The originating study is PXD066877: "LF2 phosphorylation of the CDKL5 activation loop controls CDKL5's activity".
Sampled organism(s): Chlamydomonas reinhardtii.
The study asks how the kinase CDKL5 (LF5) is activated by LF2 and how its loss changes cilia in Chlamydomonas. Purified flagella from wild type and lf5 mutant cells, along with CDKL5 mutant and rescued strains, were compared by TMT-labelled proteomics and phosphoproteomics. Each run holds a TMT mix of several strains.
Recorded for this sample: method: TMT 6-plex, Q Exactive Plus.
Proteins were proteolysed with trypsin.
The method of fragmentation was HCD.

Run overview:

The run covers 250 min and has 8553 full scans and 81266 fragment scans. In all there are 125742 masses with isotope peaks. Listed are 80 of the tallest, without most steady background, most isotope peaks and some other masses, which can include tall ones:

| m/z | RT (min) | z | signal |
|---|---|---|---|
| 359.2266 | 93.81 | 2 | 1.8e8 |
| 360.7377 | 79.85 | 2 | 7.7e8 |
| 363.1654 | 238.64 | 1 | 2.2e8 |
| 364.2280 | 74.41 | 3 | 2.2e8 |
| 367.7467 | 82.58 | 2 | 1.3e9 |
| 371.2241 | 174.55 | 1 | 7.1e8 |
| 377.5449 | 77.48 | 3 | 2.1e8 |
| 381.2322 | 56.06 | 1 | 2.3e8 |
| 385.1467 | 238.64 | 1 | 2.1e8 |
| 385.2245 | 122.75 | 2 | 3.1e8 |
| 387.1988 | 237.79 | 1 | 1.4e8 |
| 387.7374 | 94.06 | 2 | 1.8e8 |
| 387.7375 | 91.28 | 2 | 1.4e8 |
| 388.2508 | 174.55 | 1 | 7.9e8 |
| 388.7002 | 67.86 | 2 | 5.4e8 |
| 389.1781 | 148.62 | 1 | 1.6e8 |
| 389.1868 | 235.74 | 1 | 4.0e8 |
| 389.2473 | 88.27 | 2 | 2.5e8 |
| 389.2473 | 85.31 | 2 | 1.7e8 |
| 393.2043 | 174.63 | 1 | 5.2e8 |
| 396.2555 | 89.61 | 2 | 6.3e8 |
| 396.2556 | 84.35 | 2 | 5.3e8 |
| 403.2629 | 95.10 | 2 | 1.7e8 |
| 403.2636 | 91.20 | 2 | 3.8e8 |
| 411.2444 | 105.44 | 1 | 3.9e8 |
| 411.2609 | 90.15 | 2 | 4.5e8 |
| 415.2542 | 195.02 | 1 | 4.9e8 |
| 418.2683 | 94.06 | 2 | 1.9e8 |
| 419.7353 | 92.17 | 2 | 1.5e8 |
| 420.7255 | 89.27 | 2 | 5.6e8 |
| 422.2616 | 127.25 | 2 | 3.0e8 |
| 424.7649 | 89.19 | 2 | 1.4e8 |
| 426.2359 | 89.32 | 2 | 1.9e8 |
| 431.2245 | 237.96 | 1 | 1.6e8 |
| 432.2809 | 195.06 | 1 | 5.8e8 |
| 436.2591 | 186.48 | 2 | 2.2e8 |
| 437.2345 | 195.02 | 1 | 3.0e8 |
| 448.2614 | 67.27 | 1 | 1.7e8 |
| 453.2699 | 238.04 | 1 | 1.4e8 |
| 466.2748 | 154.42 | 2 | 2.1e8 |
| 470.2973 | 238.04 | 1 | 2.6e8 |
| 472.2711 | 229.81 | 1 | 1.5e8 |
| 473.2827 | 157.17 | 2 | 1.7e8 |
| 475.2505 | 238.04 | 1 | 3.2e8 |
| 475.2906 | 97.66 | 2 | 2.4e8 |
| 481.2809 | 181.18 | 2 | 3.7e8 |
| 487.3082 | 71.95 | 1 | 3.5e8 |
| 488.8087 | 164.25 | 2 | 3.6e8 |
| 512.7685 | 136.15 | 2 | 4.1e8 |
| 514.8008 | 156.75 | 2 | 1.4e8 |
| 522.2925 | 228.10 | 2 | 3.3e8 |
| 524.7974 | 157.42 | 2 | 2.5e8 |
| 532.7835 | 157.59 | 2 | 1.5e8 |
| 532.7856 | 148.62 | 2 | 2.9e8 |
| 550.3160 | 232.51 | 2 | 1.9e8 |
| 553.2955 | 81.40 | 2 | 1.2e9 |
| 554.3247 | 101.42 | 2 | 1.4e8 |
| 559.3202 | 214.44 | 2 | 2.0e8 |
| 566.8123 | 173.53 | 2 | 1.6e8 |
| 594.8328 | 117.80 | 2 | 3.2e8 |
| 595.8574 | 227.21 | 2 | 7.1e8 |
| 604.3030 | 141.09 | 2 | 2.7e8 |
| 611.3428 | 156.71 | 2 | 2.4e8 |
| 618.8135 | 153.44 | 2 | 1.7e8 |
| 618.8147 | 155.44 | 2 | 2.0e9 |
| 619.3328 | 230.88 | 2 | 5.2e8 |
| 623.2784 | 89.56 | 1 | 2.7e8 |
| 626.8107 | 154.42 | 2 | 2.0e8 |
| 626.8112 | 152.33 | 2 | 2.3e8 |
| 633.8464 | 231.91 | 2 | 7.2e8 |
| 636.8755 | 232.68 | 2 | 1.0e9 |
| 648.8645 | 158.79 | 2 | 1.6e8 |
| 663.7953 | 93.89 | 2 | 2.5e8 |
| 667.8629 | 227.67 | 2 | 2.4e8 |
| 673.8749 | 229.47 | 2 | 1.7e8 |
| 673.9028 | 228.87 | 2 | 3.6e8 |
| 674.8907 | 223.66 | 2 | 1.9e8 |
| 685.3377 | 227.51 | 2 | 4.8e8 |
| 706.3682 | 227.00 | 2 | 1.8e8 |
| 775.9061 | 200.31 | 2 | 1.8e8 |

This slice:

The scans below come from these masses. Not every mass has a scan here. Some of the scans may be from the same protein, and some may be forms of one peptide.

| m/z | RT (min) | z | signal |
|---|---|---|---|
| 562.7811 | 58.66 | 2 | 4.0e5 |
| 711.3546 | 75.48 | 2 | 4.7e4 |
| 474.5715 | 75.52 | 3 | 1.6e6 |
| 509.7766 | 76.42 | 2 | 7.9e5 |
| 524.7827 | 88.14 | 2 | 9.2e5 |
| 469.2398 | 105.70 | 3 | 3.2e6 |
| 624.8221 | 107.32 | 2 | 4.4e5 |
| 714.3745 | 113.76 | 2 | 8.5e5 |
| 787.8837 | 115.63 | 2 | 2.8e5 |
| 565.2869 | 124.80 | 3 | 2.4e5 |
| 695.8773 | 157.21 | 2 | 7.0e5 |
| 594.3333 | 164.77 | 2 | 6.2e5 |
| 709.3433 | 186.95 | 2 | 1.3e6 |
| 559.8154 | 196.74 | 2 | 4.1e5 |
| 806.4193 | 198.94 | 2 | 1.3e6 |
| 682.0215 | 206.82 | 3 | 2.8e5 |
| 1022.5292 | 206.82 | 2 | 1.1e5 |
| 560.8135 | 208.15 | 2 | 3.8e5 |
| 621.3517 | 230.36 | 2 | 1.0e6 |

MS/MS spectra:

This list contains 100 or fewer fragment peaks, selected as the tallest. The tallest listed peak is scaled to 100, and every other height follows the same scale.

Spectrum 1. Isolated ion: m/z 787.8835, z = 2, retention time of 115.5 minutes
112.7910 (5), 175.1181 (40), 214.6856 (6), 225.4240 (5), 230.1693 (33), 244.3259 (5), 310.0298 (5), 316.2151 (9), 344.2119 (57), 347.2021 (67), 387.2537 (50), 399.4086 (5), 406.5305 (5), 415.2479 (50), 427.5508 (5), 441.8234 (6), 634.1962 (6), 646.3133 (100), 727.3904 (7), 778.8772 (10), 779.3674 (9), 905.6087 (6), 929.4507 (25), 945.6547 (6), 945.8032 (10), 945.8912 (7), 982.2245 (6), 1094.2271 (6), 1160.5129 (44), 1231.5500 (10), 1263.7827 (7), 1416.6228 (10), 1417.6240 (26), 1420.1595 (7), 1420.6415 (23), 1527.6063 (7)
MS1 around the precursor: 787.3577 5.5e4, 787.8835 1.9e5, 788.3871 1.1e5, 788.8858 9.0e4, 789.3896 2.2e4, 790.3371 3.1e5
Suggested sequence: [TMT6plex]-NAPGSASDSPDTAR
Certainty: 0.85
Protein: UDP-N-acetylglucosamine diphosphorylase (CHLRE_07g345300v5, A0A2K3DKW5)
Annotation:
- y1, 175.12
- whole tag, 230.17
- a1, 316.22
- b1, 344.21
- y3, 347.20
- a2, 387.25
- b2, 415.25
- y6, 646.31
- b6, 727.39
- parent-H2O++, 778.88
- parent-NH3++, 779.37
- b8, 929.45
- y12, 1160.51
- y13, 1231.55

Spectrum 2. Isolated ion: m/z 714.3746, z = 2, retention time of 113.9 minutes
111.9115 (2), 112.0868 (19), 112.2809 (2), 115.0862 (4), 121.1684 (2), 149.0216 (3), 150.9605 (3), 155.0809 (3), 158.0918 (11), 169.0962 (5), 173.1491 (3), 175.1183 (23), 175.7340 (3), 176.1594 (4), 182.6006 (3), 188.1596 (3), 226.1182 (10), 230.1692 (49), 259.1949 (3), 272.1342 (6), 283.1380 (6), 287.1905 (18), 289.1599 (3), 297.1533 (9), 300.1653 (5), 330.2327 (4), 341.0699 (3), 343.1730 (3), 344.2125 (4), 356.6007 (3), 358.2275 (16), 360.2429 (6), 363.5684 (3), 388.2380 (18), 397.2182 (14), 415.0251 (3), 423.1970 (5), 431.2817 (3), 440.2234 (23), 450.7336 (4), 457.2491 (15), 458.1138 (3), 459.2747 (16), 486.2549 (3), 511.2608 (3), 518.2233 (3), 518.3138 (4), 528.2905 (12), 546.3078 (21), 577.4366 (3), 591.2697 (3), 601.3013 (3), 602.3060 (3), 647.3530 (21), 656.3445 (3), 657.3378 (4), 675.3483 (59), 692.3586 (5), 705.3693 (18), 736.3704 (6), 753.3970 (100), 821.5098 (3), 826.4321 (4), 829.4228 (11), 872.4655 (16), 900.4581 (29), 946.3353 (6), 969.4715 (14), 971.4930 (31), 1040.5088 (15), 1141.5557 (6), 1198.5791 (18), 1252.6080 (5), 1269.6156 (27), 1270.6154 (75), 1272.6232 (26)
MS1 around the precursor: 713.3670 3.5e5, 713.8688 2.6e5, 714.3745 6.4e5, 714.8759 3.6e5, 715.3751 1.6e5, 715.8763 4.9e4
Suggested sequence: [TMT6plex]-GTASEPGAAPAGGR
Certainty: 0.99
Protein: Uncharacterized protein (CHLRE_02g147350v5, A0A2K3E3M4)
Annotation:
- immonium R-NH3, 112.09
- internal PG, 155.08
- y1-NH3, 158.09
- internal AP, 169.10
- y1, 175.12
- internal PGA, 226.12
- whole tag, 230.17
- a1, 259.19
- y3-NH3, 272.13
- internal PAGG, 283.14
- b1, 287.19
- y3, 289.16
- internal PGAA, 297.15
- y7++, 300.17
- y4-NH3, 343.17
- a2, 360.24
- b2, 388.24
- a3, 431.28
- y5-NH3, 440.22
- y5, 457.25
- b3, 459.27
- y6-NH3, 511.26
- a4, 518.31
- y6, 528.29
- b4, 546.31
- a5, 647.35
- y8, 656.34
- b5-H2O, 657.34
- b5, 675.35
- parent-H2O++, 705.37
- y9-NH3, 736.37
- y9, 753.40
- b7, 829.42
- a8, 872.47
- b8, 900.46
- y11, 969.47
- b9, 971.49
- y12, 1040.51
- y13, 1141.56

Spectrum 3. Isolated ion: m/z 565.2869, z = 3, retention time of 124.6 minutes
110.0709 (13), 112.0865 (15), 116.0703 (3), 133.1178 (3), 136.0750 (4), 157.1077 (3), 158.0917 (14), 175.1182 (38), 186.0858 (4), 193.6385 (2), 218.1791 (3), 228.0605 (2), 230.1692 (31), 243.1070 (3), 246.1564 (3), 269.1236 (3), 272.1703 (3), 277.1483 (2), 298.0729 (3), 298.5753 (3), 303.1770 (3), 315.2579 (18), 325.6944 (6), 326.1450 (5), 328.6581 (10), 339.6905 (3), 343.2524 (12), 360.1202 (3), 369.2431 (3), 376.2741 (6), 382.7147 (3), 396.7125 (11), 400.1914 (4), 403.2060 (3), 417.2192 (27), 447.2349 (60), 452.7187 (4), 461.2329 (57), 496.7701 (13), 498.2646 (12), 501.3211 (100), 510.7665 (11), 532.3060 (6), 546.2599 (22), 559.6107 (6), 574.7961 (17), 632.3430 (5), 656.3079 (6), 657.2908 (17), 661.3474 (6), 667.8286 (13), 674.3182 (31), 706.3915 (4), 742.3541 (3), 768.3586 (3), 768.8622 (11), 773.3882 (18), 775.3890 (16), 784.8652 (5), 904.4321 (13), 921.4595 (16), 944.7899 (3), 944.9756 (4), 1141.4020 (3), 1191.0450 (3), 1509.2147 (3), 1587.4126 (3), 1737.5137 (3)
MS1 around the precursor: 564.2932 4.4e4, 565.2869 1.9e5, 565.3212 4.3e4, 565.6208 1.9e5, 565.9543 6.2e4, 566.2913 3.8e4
Suggested sequence: [TMT6plex]-RYENEVQEGGQR
Certainty: 0.99
Protein: Uncharacterized protein (CHLRE_02g147350v5, A0A2K3E3M4)
Annotation:
- immonium R-NH3, 112.09
- immonium Y, 136.08
- y1-H2O, 157.11
- y1-NH3, 158.09
- y1, 175.12
- internal GQ, 186.09
- b1++, 193.64
- whole tag, 230.17
- internal GGQ, 243.11
- y2, 303.18
- y6-H2O++, 328.66
- b3++, 339.69
- b4++, 396.71
- y4-NH3, 400.19
- y4, 417.22
- b5-NH3++, 452.72
- b5++, 461.23
- b6++, 510.77
- b2-NH3, 532.31
- y5, 546.26
- parent-NH3+++, 559.61
- b7++, 574.80
- y6-H2O, 656.31
- y6-NH3, 657.29
- b3-NH3, 661.35
- b9++, 667.83
- y6, 674.32
- y7, 773.39
- b4-NH3, 775.39
- b5-NH3, 904.43
- b5, 921.46

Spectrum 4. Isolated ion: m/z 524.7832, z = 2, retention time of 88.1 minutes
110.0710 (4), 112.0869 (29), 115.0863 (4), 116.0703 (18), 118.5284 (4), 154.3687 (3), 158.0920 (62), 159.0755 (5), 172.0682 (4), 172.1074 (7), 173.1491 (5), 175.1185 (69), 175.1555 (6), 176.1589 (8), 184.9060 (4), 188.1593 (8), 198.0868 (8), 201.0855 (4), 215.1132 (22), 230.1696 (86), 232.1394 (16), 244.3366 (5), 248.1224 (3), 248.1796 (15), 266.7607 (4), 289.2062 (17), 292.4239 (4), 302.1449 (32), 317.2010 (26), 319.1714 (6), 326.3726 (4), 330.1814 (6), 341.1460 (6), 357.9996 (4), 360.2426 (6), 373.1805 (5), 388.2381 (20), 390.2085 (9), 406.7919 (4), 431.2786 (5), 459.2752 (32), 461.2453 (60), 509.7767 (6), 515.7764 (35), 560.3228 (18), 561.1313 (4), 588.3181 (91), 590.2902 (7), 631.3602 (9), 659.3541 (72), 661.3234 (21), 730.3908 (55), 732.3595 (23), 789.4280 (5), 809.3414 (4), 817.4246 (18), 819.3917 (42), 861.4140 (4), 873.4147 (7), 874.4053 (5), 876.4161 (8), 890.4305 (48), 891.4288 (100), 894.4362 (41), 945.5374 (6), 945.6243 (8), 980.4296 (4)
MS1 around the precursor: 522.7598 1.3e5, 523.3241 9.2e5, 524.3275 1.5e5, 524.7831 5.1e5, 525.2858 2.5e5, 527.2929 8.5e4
Suggested sequence: [TMT6plex]-SAAEAASGR
Certainty: 0.99
Protein: EF-hand domain-containing protein (CHLRE_09g413950v5, A0A2K3DFU4)
Annotation:
- immonium R-NH3, 112.09
- y1-NH3, 158.09
- internal AS, 159.08
- y1, 175.12
- internal AE, 201.09
- y2-NH3, 215.11
- whole tag, 230.17
- y2, 232.14
- a1, 289.21
- y3-NH3, 302.14
- b1, 317.20
- y3, 319.17
- a2, 360.24
- y4-NH3, 373.18
- b2, 388.24
- y4, 390.21
- a3, 431.28
- b3, 459.28
- y5, 461.25
- parent-H2O++, 515.78
- a4, 560.32
- b4, 588.32
- y6, 590.29
- a5, 631.36
- b5, 659.35
- y7, 661.32
- b6, 730.39
- y8, 732.36
- a7, 789.43
- b7, 817.42

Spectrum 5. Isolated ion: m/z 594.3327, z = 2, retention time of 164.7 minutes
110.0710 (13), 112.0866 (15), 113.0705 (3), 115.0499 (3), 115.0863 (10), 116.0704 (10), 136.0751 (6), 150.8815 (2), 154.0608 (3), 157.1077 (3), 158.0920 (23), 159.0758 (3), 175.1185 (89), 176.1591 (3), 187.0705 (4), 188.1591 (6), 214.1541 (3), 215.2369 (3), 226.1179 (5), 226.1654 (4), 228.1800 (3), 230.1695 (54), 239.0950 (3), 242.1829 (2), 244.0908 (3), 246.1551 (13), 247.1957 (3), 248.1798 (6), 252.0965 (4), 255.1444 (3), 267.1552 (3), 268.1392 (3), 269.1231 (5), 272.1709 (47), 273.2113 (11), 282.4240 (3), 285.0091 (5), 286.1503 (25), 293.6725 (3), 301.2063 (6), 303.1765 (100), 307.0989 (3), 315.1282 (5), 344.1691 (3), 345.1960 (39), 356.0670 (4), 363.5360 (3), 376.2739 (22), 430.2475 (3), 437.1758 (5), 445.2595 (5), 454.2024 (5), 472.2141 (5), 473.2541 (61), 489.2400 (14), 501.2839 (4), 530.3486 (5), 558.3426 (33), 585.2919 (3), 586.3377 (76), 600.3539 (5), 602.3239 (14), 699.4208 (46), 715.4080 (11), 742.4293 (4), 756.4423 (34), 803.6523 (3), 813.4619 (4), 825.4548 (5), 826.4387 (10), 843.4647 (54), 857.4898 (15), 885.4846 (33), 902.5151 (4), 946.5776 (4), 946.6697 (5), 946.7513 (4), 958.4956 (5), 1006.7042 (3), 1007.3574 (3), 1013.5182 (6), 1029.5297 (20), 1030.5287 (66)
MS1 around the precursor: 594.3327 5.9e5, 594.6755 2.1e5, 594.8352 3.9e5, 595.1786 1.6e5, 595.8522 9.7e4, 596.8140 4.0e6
Suggested sequence: [TMT6plex]-DQIIGEQR
Certainty: 0.99
Protein: Kinesin-like protein KIN-8B (CHLRE_13g602400v5, A0A2K3D1C7)
Annotation:
- immonium R-NH3, 112.09
- y1-H2O, 157.11
- y1-NH3, 158.09
- internal GE-CO, 159.08
- y1, 175.12
- internal GE, 187.07
- whole tag, 230.17
- y2-NH3, 286.15
- y2, 303.18
- internal GEQ, 315.13
- b1, 345.20
- a2, 445.26
- y4-NH3, 472.21
- b2, 473.25
- y4, 489.24
- a3, 558.34
- y5-NH3, 585.29
- b3, 586.34
- y5, 602.32
- b4, 699.42
- y6, 715.41
- b5, 756.44
- y7-H2O, 825.45
- y7-NH3, 826.44
- y7, 843.46
- a6, 857.49
- b6, 885.48

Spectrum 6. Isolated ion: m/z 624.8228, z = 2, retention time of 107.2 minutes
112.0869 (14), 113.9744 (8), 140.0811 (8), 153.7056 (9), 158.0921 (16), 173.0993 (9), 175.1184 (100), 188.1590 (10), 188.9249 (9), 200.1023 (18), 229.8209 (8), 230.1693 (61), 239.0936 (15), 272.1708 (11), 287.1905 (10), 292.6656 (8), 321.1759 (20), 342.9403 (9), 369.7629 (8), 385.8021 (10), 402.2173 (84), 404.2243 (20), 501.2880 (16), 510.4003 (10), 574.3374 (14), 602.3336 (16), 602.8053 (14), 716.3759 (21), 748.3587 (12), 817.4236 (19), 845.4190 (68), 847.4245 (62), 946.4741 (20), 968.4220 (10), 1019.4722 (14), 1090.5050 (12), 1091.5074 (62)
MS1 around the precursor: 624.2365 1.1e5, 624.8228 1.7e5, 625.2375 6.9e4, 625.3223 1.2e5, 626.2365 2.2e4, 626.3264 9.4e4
Suggested sequence: [TMT6plex]-GDVTGGETQR
Certainty: 0.99
Protein: EF-hand domain-containing protein (CHLRE_09g413950v5, A0A2K3DFU4)
Annotation:
- immonium R-NH3, 112.09
- y1-NH3, 158.09
- y1, 175.12
- whole tag, 230.17
- b1, 287.19
- b2, 402.22
- y3, 404.22
- b3, 501.29
- a4, 574.34
- b4, 602.33
- b6, 716.38
- y7, 748.36
- a7, 817.42
- b7, 845.42
- y8, 847.42
- b8, 946.47

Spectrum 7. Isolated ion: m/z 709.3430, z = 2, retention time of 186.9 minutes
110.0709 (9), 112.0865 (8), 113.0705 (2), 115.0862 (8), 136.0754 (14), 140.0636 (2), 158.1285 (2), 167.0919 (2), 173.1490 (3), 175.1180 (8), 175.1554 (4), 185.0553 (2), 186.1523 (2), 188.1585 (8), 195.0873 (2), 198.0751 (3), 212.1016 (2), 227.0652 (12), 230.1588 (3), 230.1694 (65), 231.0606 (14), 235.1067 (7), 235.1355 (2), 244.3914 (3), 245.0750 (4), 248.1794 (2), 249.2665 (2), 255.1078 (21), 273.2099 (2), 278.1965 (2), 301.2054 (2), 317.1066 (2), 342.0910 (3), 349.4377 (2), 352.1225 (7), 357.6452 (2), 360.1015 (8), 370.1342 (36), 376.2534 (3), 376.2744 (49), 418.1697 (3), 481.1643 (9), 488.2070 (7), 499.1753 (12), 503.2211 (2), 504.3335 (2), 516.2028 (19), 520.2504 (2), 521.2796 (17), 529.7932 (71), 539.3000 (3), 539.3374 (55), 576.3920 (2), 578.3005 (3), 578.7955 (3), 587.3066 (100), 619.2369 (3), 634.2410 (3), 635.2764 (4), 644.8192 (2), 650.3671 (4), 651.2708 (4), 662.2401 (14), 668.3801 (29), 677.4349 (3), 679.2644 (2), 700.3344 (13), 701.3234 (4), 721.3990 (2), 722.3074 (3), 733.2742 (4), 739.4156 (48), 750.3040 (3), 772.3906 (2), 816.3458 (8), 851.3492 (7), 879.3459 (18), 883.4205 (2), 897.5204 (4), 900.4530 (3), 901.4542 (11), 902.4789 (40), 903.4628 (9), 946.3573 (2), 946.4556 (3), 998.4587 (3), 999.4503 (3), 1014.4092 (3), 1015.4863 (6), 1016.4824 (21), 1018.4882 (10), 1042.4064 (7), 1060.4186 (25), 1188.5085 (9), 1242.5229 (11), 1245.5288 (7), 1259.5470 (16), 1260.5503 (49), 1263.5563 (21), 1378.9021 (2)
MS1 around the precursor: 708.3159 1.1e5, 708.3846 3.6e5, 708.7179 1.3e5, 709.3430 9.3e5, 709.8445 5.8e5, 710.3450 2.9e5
Suggested sequence: [Acetyl]-SDDRYAEYK[TMT6plex]
Certainty: 0.99
Protein: EF-hand domain-containing protein (CHLRE_03g150300v5, A8J2Q0)
Annotation:
- immonium R-NH3, 112.09
- immonium Y, 136.08
- b2-H2O, 227.07
- whole tag, 230.17
- internal DD, 231.06
- internal YA, 235.11
- b2, 245.08
- b3-H2O, 342.09
- b3, 360.10
- y1, 376.27
- a4, 488.21
- b4-NH3, 499.18
- b4, 516.20
- internal RYAE, 520.25
- y6-NH3++, 521.28
- y6++, 529.79
- y2, 539.34
- y7-H2O++, 578.30
- y7-NH3++, 578.80
- y7++, 587.31
- y8++, 644.82
- y3-H2O, 650.37
- a5, 651.27
- b5-NH3, 662.24
- y3, 668.38
- b5, 679.26
- parent-H2O++, 700.33
- y4-H2O, 721.40
- a6, 722.31
- b6-NH3, 733.27
- y4, 739.42
- b6, 750.30
- a7, 851.35
- b7, 879.35
- y5, 902.48
- a8, 1014.41
- b8, 1042.41

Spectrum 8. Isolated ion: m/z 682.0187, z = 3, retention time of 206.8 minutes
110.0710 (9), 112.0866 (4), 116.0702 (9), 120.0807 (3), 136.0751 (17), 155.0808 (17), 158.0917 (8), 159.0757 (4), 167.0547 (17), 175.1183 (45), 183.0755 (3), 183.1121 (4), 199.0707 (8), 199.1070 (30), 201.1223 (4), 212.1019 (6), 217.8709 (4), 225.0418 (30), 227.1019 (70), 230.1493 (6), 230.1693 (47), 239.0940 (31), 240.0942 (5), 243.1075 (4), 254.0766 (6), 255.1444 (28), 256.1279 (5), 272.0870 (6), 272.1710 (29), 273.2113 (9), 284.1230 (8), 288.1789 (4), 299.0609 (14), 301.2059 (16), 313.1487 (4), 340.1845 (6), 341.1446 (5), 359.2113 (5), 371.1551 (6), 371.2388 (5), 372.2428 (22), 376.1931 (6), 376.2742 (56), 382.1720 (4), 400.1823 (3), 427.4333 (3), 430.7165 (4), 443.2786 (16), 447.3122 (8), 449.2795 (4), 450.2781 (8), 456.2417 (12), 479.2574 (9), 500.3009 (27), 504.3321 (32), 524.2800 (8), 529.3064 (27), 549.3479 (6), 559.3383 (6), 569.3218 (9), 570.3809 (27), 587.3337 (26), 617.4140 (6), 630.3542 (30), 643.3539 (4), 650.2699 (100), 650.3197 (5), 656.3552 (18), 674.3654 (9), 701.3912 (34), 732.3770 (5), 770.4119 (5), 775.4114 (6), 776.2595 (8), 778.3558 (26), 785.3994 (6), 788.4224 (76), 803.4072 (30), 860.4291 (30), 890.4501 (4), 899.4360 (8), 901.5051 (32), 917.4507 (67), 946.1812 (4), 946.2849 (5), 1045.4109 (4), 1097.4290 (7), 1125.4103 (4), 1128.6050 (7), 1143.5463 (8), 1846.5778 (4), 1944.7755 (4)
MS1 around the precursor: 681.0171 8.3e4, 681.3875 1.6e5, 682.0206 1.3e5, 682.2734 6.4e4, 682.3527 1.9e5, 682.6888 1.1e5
Suggested sequence: [TMT6plex]-AAAGSSEGGPELSATGTVPR
Certainty: 0.99
Protein: Uncharacterized protein (CHLRE_14g624900v5, A8IUF4)
Annotation:
- immonium R-NH3, 112.09
- internal GP, 155.08
- y1-NH3, 158.09
- internal SA, 159.08
- y1, 175.12
- internal LS-H2O, 183.11
- internal PE-CO, 199.11
- internal LS, 201.12
- internal GGP, 212.10
- internal PE, 227.10
- whole tag, 230.17
- y2-NH3, 255.14
- y2, 272.17
- a1, 273.21
- internal GPE, 284.12
- b1, 301.21
- internal PEL, 340.18
- internal EGGP, 341.14
- y3, 371.24
- b2, 372.24
- b3, 443.28
- b4, 500.30
- y5, 529.31
- a5, 559.34
- b5-H2O, 569.32
- b5, 587.33
- y6, 630.35
- b6-H2O, 656.36
- b6, 674.37
- y7, 701.39
- y8-H2O, 770.41
- a7, 775.41
- b7-H2O, 785.40
- y8, 788.42
- b7, 803.41
- b8, 860.43
- b9-H2O, 899.44
- y9, 901.51
- b9, 917.45
- b11, 1143.55

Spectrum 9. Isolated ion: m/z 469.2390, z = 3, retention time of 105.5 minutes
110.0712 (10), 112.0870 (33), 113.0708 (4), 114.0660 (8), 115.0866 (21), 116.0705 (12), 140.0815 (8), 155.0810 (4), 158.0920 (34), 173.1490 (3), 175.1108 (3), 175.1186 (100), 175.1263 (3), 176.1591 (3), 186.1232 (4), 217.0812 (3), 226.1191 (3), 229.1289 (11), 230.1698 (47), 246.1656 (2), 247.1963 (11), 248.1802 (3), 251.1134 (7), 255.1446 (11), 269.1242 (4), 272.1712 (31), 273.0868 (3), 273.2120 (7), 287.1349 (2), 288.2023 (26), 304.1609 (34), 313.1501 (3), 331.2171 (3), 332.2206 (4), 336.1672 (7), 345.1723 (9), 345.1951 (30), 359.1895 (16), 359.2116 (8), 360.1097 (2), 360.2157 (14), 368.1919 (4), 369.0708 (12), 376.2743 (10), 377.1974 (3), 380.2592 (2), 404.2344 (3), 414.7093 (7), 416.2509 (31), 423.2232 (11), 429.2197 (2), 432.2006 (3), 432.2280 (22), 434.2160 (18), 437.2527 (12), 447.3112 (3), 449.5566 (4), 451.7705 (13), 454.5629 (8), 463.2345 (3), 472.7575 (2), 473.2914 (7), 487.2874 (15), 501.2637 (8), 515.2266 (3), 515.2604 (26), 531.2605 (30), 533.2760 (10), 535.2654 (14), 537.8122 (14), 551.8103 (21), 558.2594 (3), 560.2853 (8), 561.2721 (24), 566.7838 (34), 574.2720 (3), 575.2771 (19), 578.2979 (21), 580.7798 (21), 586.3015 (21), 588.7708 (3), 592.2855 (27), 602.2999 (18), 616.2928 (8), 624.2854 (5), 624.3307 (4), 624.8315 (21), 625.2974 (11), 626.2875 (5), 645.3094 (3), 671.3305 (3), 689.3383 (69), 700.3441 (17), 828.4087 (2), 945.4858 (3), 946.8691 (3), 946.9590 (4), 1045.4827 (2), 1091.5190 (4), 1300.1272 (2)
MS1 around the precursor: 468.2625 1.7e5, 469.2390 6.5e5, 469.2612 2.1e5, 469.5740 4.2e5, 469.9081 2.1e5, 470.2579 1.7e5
Suggested sequence: [TMT6plex]-DSERPGTGMAR
Certainty: 0.99
Protein: EF-hand domain-containing protein (CHLRE_12g505250v5, A8IJV3)
Annotation:
- immonium R-NH3, 112.09
- internal PG, 155.08
- y1-NH3, 158.09
- y1, 175.12
- internal SE, 217.08
- y2-NH3, 229.13
- whole tag, 230.17
- internal PGTG, 313.15
- y7-H2O++, 336.17
- y7++, 345.17
- b1, 345.20
- b4++, 359.19
- y3, 377.20
- a2, 404.23
- y8-NH3++, 414.71
- y8++, 423.22
- b2, 432.23
- y4, 434.22
- parent-H2O+++, 463.23
- internal PGTGMA, 515.23
- b8++, 515.26
- y10++, 531.26
- a3, 533.28
- y5, 535.27
- b3, 561.27
- y6-H2O, 574.27
- b9++, 580.78
- y6, 592.29
- b10++, 616.29
- y7-H2O, 671.33
- y7, 689.34
- b4-NH3, 700.34
- y8-NH3, 828.41

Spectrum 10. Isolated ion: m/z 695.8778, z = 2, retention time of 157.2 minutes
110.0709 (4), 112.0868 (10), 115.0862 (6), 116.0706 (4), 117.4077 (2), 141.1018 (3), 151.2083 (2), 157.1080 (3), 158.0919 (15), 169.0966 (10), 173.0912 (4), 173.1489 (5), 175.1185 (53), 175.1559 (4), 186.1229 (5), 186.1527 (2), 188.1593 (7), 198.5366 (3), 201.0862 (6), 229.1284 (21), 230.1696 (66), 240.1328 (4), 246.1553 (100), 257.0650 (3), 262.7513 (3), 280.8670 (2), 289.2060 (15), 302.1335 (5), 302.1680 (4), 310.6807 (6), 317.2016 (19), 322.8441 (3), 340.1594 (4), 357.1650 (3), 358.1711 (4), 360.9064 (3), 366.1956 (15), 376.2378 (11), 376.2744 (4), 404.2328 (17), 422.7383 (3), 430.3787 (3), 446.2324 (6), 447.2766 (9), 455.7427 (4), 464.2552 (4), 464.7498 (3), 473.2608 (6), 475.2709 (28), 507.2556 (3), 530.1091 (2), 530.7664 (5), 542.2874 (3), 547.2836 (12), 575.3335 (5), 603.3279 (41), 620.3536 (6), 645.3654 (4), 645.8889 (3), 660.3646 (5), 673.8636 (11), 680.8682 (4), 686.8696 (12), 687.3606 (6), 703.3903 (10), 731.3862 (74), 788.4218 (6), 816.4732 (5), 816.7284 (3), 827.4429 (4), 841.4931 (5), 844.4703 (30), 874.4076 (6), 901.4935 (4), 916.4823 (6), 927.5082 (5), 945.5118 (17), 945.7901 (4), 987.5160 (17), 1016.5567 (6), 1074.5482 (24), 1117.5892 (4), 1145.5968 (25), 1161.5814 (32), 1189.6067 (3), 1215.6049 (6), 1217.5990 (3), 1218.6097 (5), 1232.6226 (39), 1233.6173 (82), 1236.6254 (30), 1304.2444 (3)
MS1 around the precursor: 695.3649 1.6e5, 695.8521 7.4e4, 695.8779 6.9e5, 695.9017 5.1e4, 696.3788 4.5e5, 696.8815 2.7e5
Suggested sequence: [TMT6plex]-SSAQQITAEAR
Certainty: 0.99
Protein: Uncharacterized protein (CHLRE_04g221400v5, A8ISV8)
Annotation:
- immonium R-NH3, 112.09
- y1-H2O, 157.11
- y1-NH3, 158.09
- internal TA, 173.09
- y1, 175.12
- internal AE, 201.09
- y2-NH3, 229.13
- whole tag, 230.17
- y2, 246.16
- a1, 289.21
- internal TAE, 302.13
- b1, 317.20
- y3-NH3, 358.17
- a2, 376.24
- b2, 404.23
- y4, 446.23
- a3, 447.28
- b3, 475.27
- y5, 547.28
- a4, 575.33
- b4, 603.33
- y6, 660.36
- parent-H2O++, 686.87
- parent-NH3++, 687.36
- a5, 703.39
- b5, 731.39
- y7, 788.42
- a6, 816.47
- b6-NH3, 827.44
- b6, 844.47
- y8, 916.48
- b7-H2O, 927.51
- b7, 945.51
- y9, 987.52
- b8, 1016.56
- y10, 1074.55
- b9, 1145.60

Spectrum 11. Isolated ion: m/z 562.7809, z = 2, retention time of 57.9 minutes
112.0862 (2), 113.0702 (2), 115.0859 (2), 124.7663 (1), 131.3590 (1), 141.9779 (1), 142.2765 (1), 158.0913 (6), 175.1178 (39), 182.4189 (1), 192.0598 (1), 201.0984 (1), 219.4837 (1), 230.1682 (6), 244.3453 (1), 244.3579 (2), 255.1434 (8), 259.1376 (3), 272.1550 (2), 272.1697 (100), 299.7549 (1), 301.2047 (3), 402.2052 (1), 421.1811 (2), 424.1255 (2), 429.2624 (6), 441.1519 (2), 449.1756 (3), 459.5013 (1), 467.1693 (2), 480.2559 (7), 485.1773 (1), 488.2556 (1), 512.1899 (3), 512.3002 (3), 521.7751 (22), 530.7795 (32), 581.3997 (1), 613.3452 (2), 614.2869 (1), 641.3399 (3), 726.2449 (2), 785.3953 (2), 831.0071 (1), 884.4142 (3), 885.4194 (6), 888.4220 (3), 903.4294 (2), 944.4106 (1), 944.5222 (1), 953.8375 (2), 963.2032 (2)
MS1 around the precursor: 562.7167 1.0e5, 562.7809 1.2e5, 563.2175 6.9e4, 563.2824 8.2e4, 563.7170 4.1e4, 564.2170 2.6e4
Suggested sequence: unidentified

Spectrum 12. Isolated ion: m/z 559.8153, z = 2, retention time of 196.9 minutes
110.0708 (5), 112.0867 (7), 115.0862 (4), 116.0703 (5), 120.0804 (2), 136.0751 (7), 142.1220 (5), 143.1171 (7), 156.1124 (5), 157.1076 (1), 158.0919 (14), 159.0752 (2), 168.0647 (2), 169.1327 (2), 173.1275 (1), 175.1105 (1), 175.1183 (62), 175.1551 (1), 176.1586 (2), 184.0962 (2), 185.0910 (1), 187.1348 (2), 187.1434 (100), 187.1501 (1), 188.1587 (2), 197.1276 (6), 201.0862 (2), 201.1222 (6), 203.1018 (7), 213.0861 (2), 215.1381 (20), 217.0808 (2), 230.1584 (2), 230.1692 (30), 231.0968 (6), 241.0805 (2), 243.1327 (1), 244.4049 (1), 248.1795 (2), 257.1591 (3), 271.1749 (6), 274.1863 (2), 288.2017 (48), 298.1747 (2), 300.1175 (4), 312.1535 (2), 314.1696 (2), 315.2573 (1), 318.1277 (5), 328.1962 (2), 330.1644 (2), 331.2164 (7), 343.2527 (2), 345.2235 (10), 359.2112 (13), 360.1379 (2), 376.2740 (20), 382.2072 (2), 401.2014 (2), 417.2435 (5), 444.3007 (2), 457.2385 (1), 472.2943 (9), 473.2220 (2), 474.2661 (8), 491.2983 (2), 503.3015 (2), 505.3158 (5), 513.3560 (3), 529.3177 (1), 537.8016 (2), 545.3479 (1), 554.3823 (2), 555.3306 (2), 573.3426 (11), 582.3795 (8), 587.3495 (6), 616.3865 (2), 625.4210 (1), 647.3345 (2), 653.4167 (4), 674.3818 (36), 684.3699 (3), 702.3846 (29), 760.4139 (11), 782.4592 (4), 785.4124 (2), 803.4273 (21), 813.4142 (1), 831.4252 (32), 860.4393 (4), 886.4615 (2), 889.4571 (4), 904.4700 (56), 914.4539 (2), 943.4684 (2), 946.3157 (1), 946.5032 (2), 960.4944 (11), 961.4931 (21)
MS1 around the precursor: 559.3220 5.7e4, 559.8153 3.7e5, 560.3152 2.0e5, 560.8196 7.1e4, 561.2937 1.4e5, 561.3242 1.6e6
Suggested sequence: [TMT6plex]-ELTEEIR
Certainty: 0.85
Protein: Protein transport protein SEC23 (CHLRE_03g180850v5, A8JH39)
Annotation:
- immonium R-NH3, 112.09
- y1-H2O, 157.11
- y1-NH3, 158.09
- y1, 175.12
- whole tag, 230.17
- y2-NH3, 271.17
- y2, 288.20
- a1, 331.22
- b1, 359.21
- internal TEE, 360.14
- y3, 417.24
- a2, 444.30
- b2, 472.29
- internal LTEE, 473.22
- a3, 545.35
- b3-H2O, 555.33
- b3, 573.34
- y5, 647.33
- b4-H2O, 684.37
- b4, 702.38
- y6, 760.41
- a5, 803.43
- b5-H2O, 813.41
- b5, 831.43

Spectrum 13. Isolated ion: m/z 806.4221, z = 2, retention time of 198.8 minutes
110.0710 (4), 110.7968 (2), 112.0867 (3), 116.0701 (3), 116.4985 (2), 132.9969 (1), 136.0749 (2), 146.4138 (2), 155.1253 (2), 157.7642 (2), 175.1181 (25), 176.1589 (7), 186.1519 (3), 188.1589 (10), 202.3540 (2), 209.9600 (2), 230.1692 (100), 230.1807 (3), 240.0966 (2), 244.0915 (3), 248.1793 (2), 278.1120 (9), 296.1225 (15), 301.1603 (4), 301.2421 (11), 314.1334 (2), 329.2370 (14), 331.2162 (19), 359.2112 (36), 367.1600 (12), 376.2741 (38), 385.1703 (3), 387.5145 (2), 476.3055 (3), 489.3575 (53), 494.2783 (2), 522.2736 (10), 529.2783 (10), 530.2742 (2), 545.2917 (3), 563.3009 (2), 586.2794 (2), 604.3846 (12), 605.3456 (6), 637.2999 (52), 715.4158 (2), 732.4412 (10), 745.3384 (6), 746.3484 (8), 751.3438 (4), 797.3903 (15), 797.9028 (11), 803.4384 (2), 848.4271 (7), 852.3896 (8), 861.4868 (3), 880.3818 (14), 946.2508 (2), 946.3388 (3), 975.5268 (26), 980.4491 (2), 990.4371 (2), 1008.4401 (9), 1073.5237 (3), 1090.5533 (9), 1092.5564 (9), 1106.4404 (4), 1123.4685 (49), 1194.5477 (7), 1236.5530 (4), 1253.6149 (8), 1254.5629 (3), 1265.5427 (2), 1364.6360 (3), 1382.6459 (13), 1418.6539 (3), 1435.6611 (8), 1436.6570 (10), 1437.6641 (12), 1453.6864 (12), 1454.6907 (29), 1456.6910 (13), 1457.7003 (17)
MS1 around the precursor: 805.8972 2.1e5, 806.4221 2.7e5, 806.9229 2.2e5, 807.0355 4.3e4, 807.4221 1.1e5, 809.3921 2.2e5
Suggested sequence: [TMT6plex]-EYDNEQDLK[TMT6plex]
Certainty: 0.90
Protein: EF-hand domain-containing protein (CHLRE_03g150300v5, A8J2Q0)
Annotation:
- immonium Y, 136.07
- whole tag, 230.17
- internal NE, 244.09
- a1, 331.22
- b1, 359.21
- y1, 376.27
- y2, 489.36
- a2, 494.28
- b2, 522.27
- y3, 604.38
- b3, 637.30
- y4-NH3, 715.42
- y4, 732.44
- b4, 751.34
- parent-NH3++, 797.90
- a5, 852.39
- y5, 861.49
- b5, 880.38
- y6, 975.53
- a6, 980.45
- b6-H2O, 990.44
- b6, 1008.44
- y7-NH3, 1073.52
- y7, 1090.55
- b7-NH3, 1106.44
- b7, 1123.47
- b8, 1236.55
- y8, 1253.61

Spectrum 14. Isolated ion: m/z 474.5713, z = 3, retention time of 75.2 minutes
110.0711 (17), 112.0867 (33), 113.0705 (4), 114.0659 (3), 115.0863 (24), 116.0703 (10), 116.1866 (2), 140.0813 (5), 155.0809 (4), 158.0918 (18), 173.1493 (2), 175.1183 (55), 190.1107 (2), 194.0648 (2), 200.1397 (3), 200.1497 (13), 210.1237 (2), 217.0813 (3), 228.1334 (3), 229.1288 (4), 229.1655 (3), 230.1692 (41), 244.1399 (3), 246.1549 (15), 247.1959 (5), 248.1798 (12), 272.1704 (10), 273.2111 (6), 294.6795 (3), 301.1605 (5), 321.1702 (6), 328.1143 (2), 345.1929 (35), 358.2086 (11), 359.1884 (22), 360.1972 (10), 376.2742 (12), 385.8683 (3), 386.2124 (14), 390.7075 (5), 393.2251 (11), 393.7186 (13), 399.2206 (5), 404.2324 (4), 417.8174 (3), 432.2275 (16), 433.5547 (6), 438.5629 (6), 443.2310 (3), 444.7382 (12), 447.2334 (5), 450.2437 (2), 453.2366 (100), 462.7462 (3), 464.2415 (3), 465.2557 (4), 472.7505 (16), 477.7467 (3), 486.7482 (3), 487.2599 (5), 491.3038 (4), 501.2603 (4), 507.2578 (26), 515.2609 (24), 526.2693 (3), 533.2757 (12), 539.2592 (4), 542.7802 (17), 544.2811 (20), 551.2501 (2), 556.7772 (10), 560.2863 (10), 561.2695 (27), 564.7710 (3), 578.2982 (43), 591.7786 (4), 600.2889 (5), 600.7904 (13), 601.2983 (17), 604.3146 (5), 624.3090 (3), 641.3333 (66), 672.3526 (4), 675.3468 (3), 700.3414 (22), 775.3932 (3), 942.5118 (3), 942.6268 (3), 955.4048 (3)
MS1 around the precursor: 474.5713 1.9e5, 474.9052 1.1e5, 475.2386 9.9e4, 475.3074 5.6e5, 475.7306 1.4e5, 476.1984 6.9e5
Against scan 9, this peptide measures about 16.00 Da heavier. The peaks in common include that scan's b1, b2, b3, b4++, b8++ and y1. Moved by the same mass, divided by the ion's charge: that scan's y10++ to 539.26.
Suggested sequence: [TMT6plex]-DSERPGTGM[Oxidation]AR
Certainty: 0.99
Protein: EF-hand domain-containing protein (CHLRE_12g505250v5, A8IJV3)
Annotation:
- immonium R-NH3, 112.09
- y1-NH3, 158.09
- y1, 175.12
- y2-NH3, 229.13
- whole tag, 230.17
- y2, 246.15
- b1, 345.19
- b4++, 359.19
- y4-CH4SO, 386.21
- a2, 404.23
- b2, 432.23
- parent-CH4SO+++, 453.24
- b7-H2O++, 477.75
- b7++, 486.75
- y5-CH4SO, 487.26
- y10-CH4SO++, 507.26
- b8++, 515.26
- a3, 533.28
- y10++, 539.26
- y6-CH4SO, 544.28
- b3, 561.27
- y7-CH4SO, 641.33
- b4-NH3, 700.34

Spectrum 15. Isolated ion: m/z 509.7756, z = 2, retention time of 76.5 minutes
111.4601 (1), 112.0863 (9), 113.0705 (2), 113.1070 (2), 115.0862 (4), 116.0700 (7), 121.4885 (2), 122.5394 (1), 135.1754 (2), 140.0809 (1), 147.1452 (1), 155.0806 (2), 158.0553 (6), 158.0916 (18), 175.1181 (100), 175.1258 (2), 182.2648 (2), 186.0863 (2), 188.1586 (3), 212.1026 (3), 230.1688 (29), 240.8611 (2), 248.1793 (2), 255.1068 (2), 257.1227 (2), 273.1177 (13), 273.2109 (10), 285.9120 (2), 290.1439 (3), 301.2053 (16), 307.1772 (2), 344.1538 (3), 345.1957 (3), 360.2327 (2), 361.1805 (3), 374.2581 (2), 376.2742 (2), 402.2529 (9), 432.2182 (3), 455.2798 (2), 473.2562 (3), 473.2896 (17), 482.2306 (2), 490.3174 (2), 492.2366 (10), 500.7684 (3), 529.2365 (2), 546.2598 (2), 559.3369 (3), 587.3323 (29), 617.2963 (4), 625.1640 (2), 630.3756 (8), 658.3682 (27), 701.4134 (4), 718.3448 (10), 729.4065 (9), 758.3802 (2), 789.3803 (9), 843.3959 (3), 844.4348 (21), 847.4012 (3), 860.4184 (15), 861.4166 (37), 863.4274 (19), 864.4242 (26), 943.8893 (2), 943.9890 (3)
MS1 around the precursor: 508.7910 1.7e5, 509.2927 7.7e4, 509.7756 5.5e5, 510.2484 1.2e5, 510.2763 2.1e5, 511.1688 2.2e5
Suggested sequence: [TMT6plex]-ATANAADR
Certainty: 0.99
Protein: CSC1/OSCA1-like cytosolic domain-containing protein (CHLRE_12g533900v5, A0A2K3D4Z7)
Annotation:
- immonium R-NH3, 112.09
- y1-NH3, 158.09
- y1, 175.12
- internal AN, 186.09
- whole tag, 230.17
- internal ANA, 257.12
- y2-NH3, 273.12
- a1, 273.21
- y2, 290.14
- b1, 301.21
- y3-NH3, 344.15
- y3, 361.18
- a2, 374.26
- b2, 402.25
- y4, 432.22
- b3-H2O, 455.28
- b3, 473.29
- parent-H2O++, 500.77
- y5-NH3, 529.24
- y5, 546.26
- a4, 559.34
- b4, 587.33
- y6, 617.30
- a5, 630.38
- b5, 658.37
- a6, 701.41
- y7, 718.34
- b6, 729.41
- b7, 844.43

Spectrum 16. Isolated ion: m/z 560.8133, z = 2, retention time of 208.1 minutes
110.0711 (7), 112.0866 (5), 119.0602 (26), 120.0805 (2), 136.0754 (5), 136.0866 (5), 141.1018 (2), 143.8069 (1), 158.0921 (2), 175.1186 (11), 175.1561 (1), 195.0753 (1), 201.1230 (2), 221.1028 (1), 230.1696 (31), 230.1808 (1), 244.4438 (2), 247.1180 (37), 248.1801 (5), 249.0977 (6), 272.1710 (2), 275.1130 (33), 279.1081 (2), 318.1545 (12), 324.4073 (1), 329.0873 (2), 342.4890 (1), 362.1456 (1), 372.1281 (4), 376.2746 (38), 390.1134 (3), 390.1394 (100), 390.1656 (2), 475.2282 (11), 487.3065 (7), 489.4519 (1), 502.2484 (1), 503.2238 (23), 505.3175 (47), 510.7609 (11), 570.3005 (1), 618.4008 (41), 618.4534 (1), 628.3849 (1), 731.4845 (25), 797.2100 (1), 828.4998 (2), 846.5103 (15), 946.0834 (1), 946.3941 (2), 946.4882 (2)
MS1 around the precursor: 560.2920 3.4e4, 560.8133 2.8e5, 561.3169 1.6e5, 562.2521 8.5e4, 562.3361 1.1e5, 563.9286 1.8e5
Suggested sequence: unknown

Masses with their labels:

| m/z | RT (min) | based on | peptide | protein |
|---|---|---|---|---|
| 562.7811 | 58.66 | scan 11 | unknown | - |
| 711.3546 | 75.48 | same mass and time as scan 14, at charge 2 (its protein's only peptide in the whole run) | [TMT6plex]-DSERPGTGM[Oxidation]AR | EF-hand domain-containing protein (A8IJV3) (rests on one peptide) |
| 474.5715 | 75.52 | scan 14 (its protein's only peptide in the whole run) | [TMT6plex]-DSERPGTGM[Oxidation]AR | EF-hand domain-containing protein (A8IJV3) (rests on one peptide) |
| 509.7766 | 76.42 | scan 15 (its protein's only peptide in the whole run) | [TMT6plex]-ATANAADR | CSC1/OSCA1-like cytosolic domain-containing protein (A0A2K3D4Z7) (rests on one peptide) |
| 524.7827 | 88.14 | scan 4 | [TMT6plex]-SAAEAASGR | EF-hand domain-containing protein (A0A2K3DFU4) |
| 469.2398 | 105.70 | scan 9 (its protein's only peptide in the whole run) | [TMT6plex]-DSERPGTGMAR | EF-hand domain-containing protein (A8IJV3) (rests on one peptide) |
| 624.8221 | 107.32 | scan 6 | [TMT6plex]-GDVTGGETQR | EF-hand domain-containing protein (A0A2K3DFU4) |
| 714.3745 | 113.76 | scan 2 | [TMT6plex]-GTASEPGAAPAGGR | Uncharacterized protein (A0A2K3E3M4) |
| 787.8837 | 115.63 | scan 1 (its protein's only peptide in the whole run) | [TMT6plex]-NAPGSASDSPDTAR | UDP-N-acetylglucosamine diphosphorylase (A0A2K3DKW5) (rests on one peptide) |
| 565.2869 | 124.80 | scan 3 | [TMT6plex]-RYENEVQEGGQR | Uncharacterized protein (A0A2K3E3M4) |
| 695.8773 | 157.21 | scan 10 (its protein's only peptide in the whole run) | [TMT6plex]-SSAQQITAEAR | Uncharacterized protein (A8ISV8) (rests on one peptide) |
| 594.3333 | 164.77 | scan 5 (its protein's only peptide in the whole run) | [TMT6plex]-DQIIGEQR | Kinesin-like protein KIN-8B (A0A2K3D1C7) (rests on one peptide) |
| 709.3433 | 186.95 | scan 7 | [Acetyl]-SDDRYAEYK[TMT6plex] | EF-hand domain-containing protein (A8J2Q0) |
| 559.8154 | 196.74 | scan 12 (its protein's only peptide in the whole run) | [TMT6plex]-ELTEEIR | Protein transport protein SEC23 (A8JH39) (rests on one peptide) |
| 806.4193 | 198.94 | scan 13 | [TMT6plex]-EYDNEQDLK[TMT6plex] | EF-hand domain-containing protein (A8J2Q0) |
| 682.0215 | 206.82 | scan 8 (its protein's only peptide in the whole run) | [TMT6plex]-AAAGSSEGGPELSATGTVPR | Uncharacterized protein (A8IUF4) (rests on one peptide) |
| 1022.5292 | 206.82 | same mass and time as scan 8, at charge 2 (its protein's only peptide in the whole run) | [TMT6plex]-AAAGSSEGGPELSATGTVPR | Uncharacterized protein (A8IUF4) (rests on one peptide) |
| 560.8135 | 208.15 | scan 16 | unknown | - |
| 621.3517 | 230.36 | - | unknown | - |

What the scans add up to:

- Scans 2 and 3: 2 peptides of Uncharacterized protein (CHLRE_02g147350v5, A0A2K3E3M4). These scans cover residues 47-58 and 927-940 of its 1024 residues.
- Scans 4 and 6: 2 peptides of EF-hand domain-containing protein (CHLRE_09g413950v5, A0A2K3DFU4). These scans cover residues 122-130 and 157-166 of its 2499 residues.
- Scans 7 and 13: 2 peptides of EF-hand domain-containing protein (CHLRE_03g150300v5, A8J2Q0). These scans cover residues 2-10 and 75-83 of its 145 residues.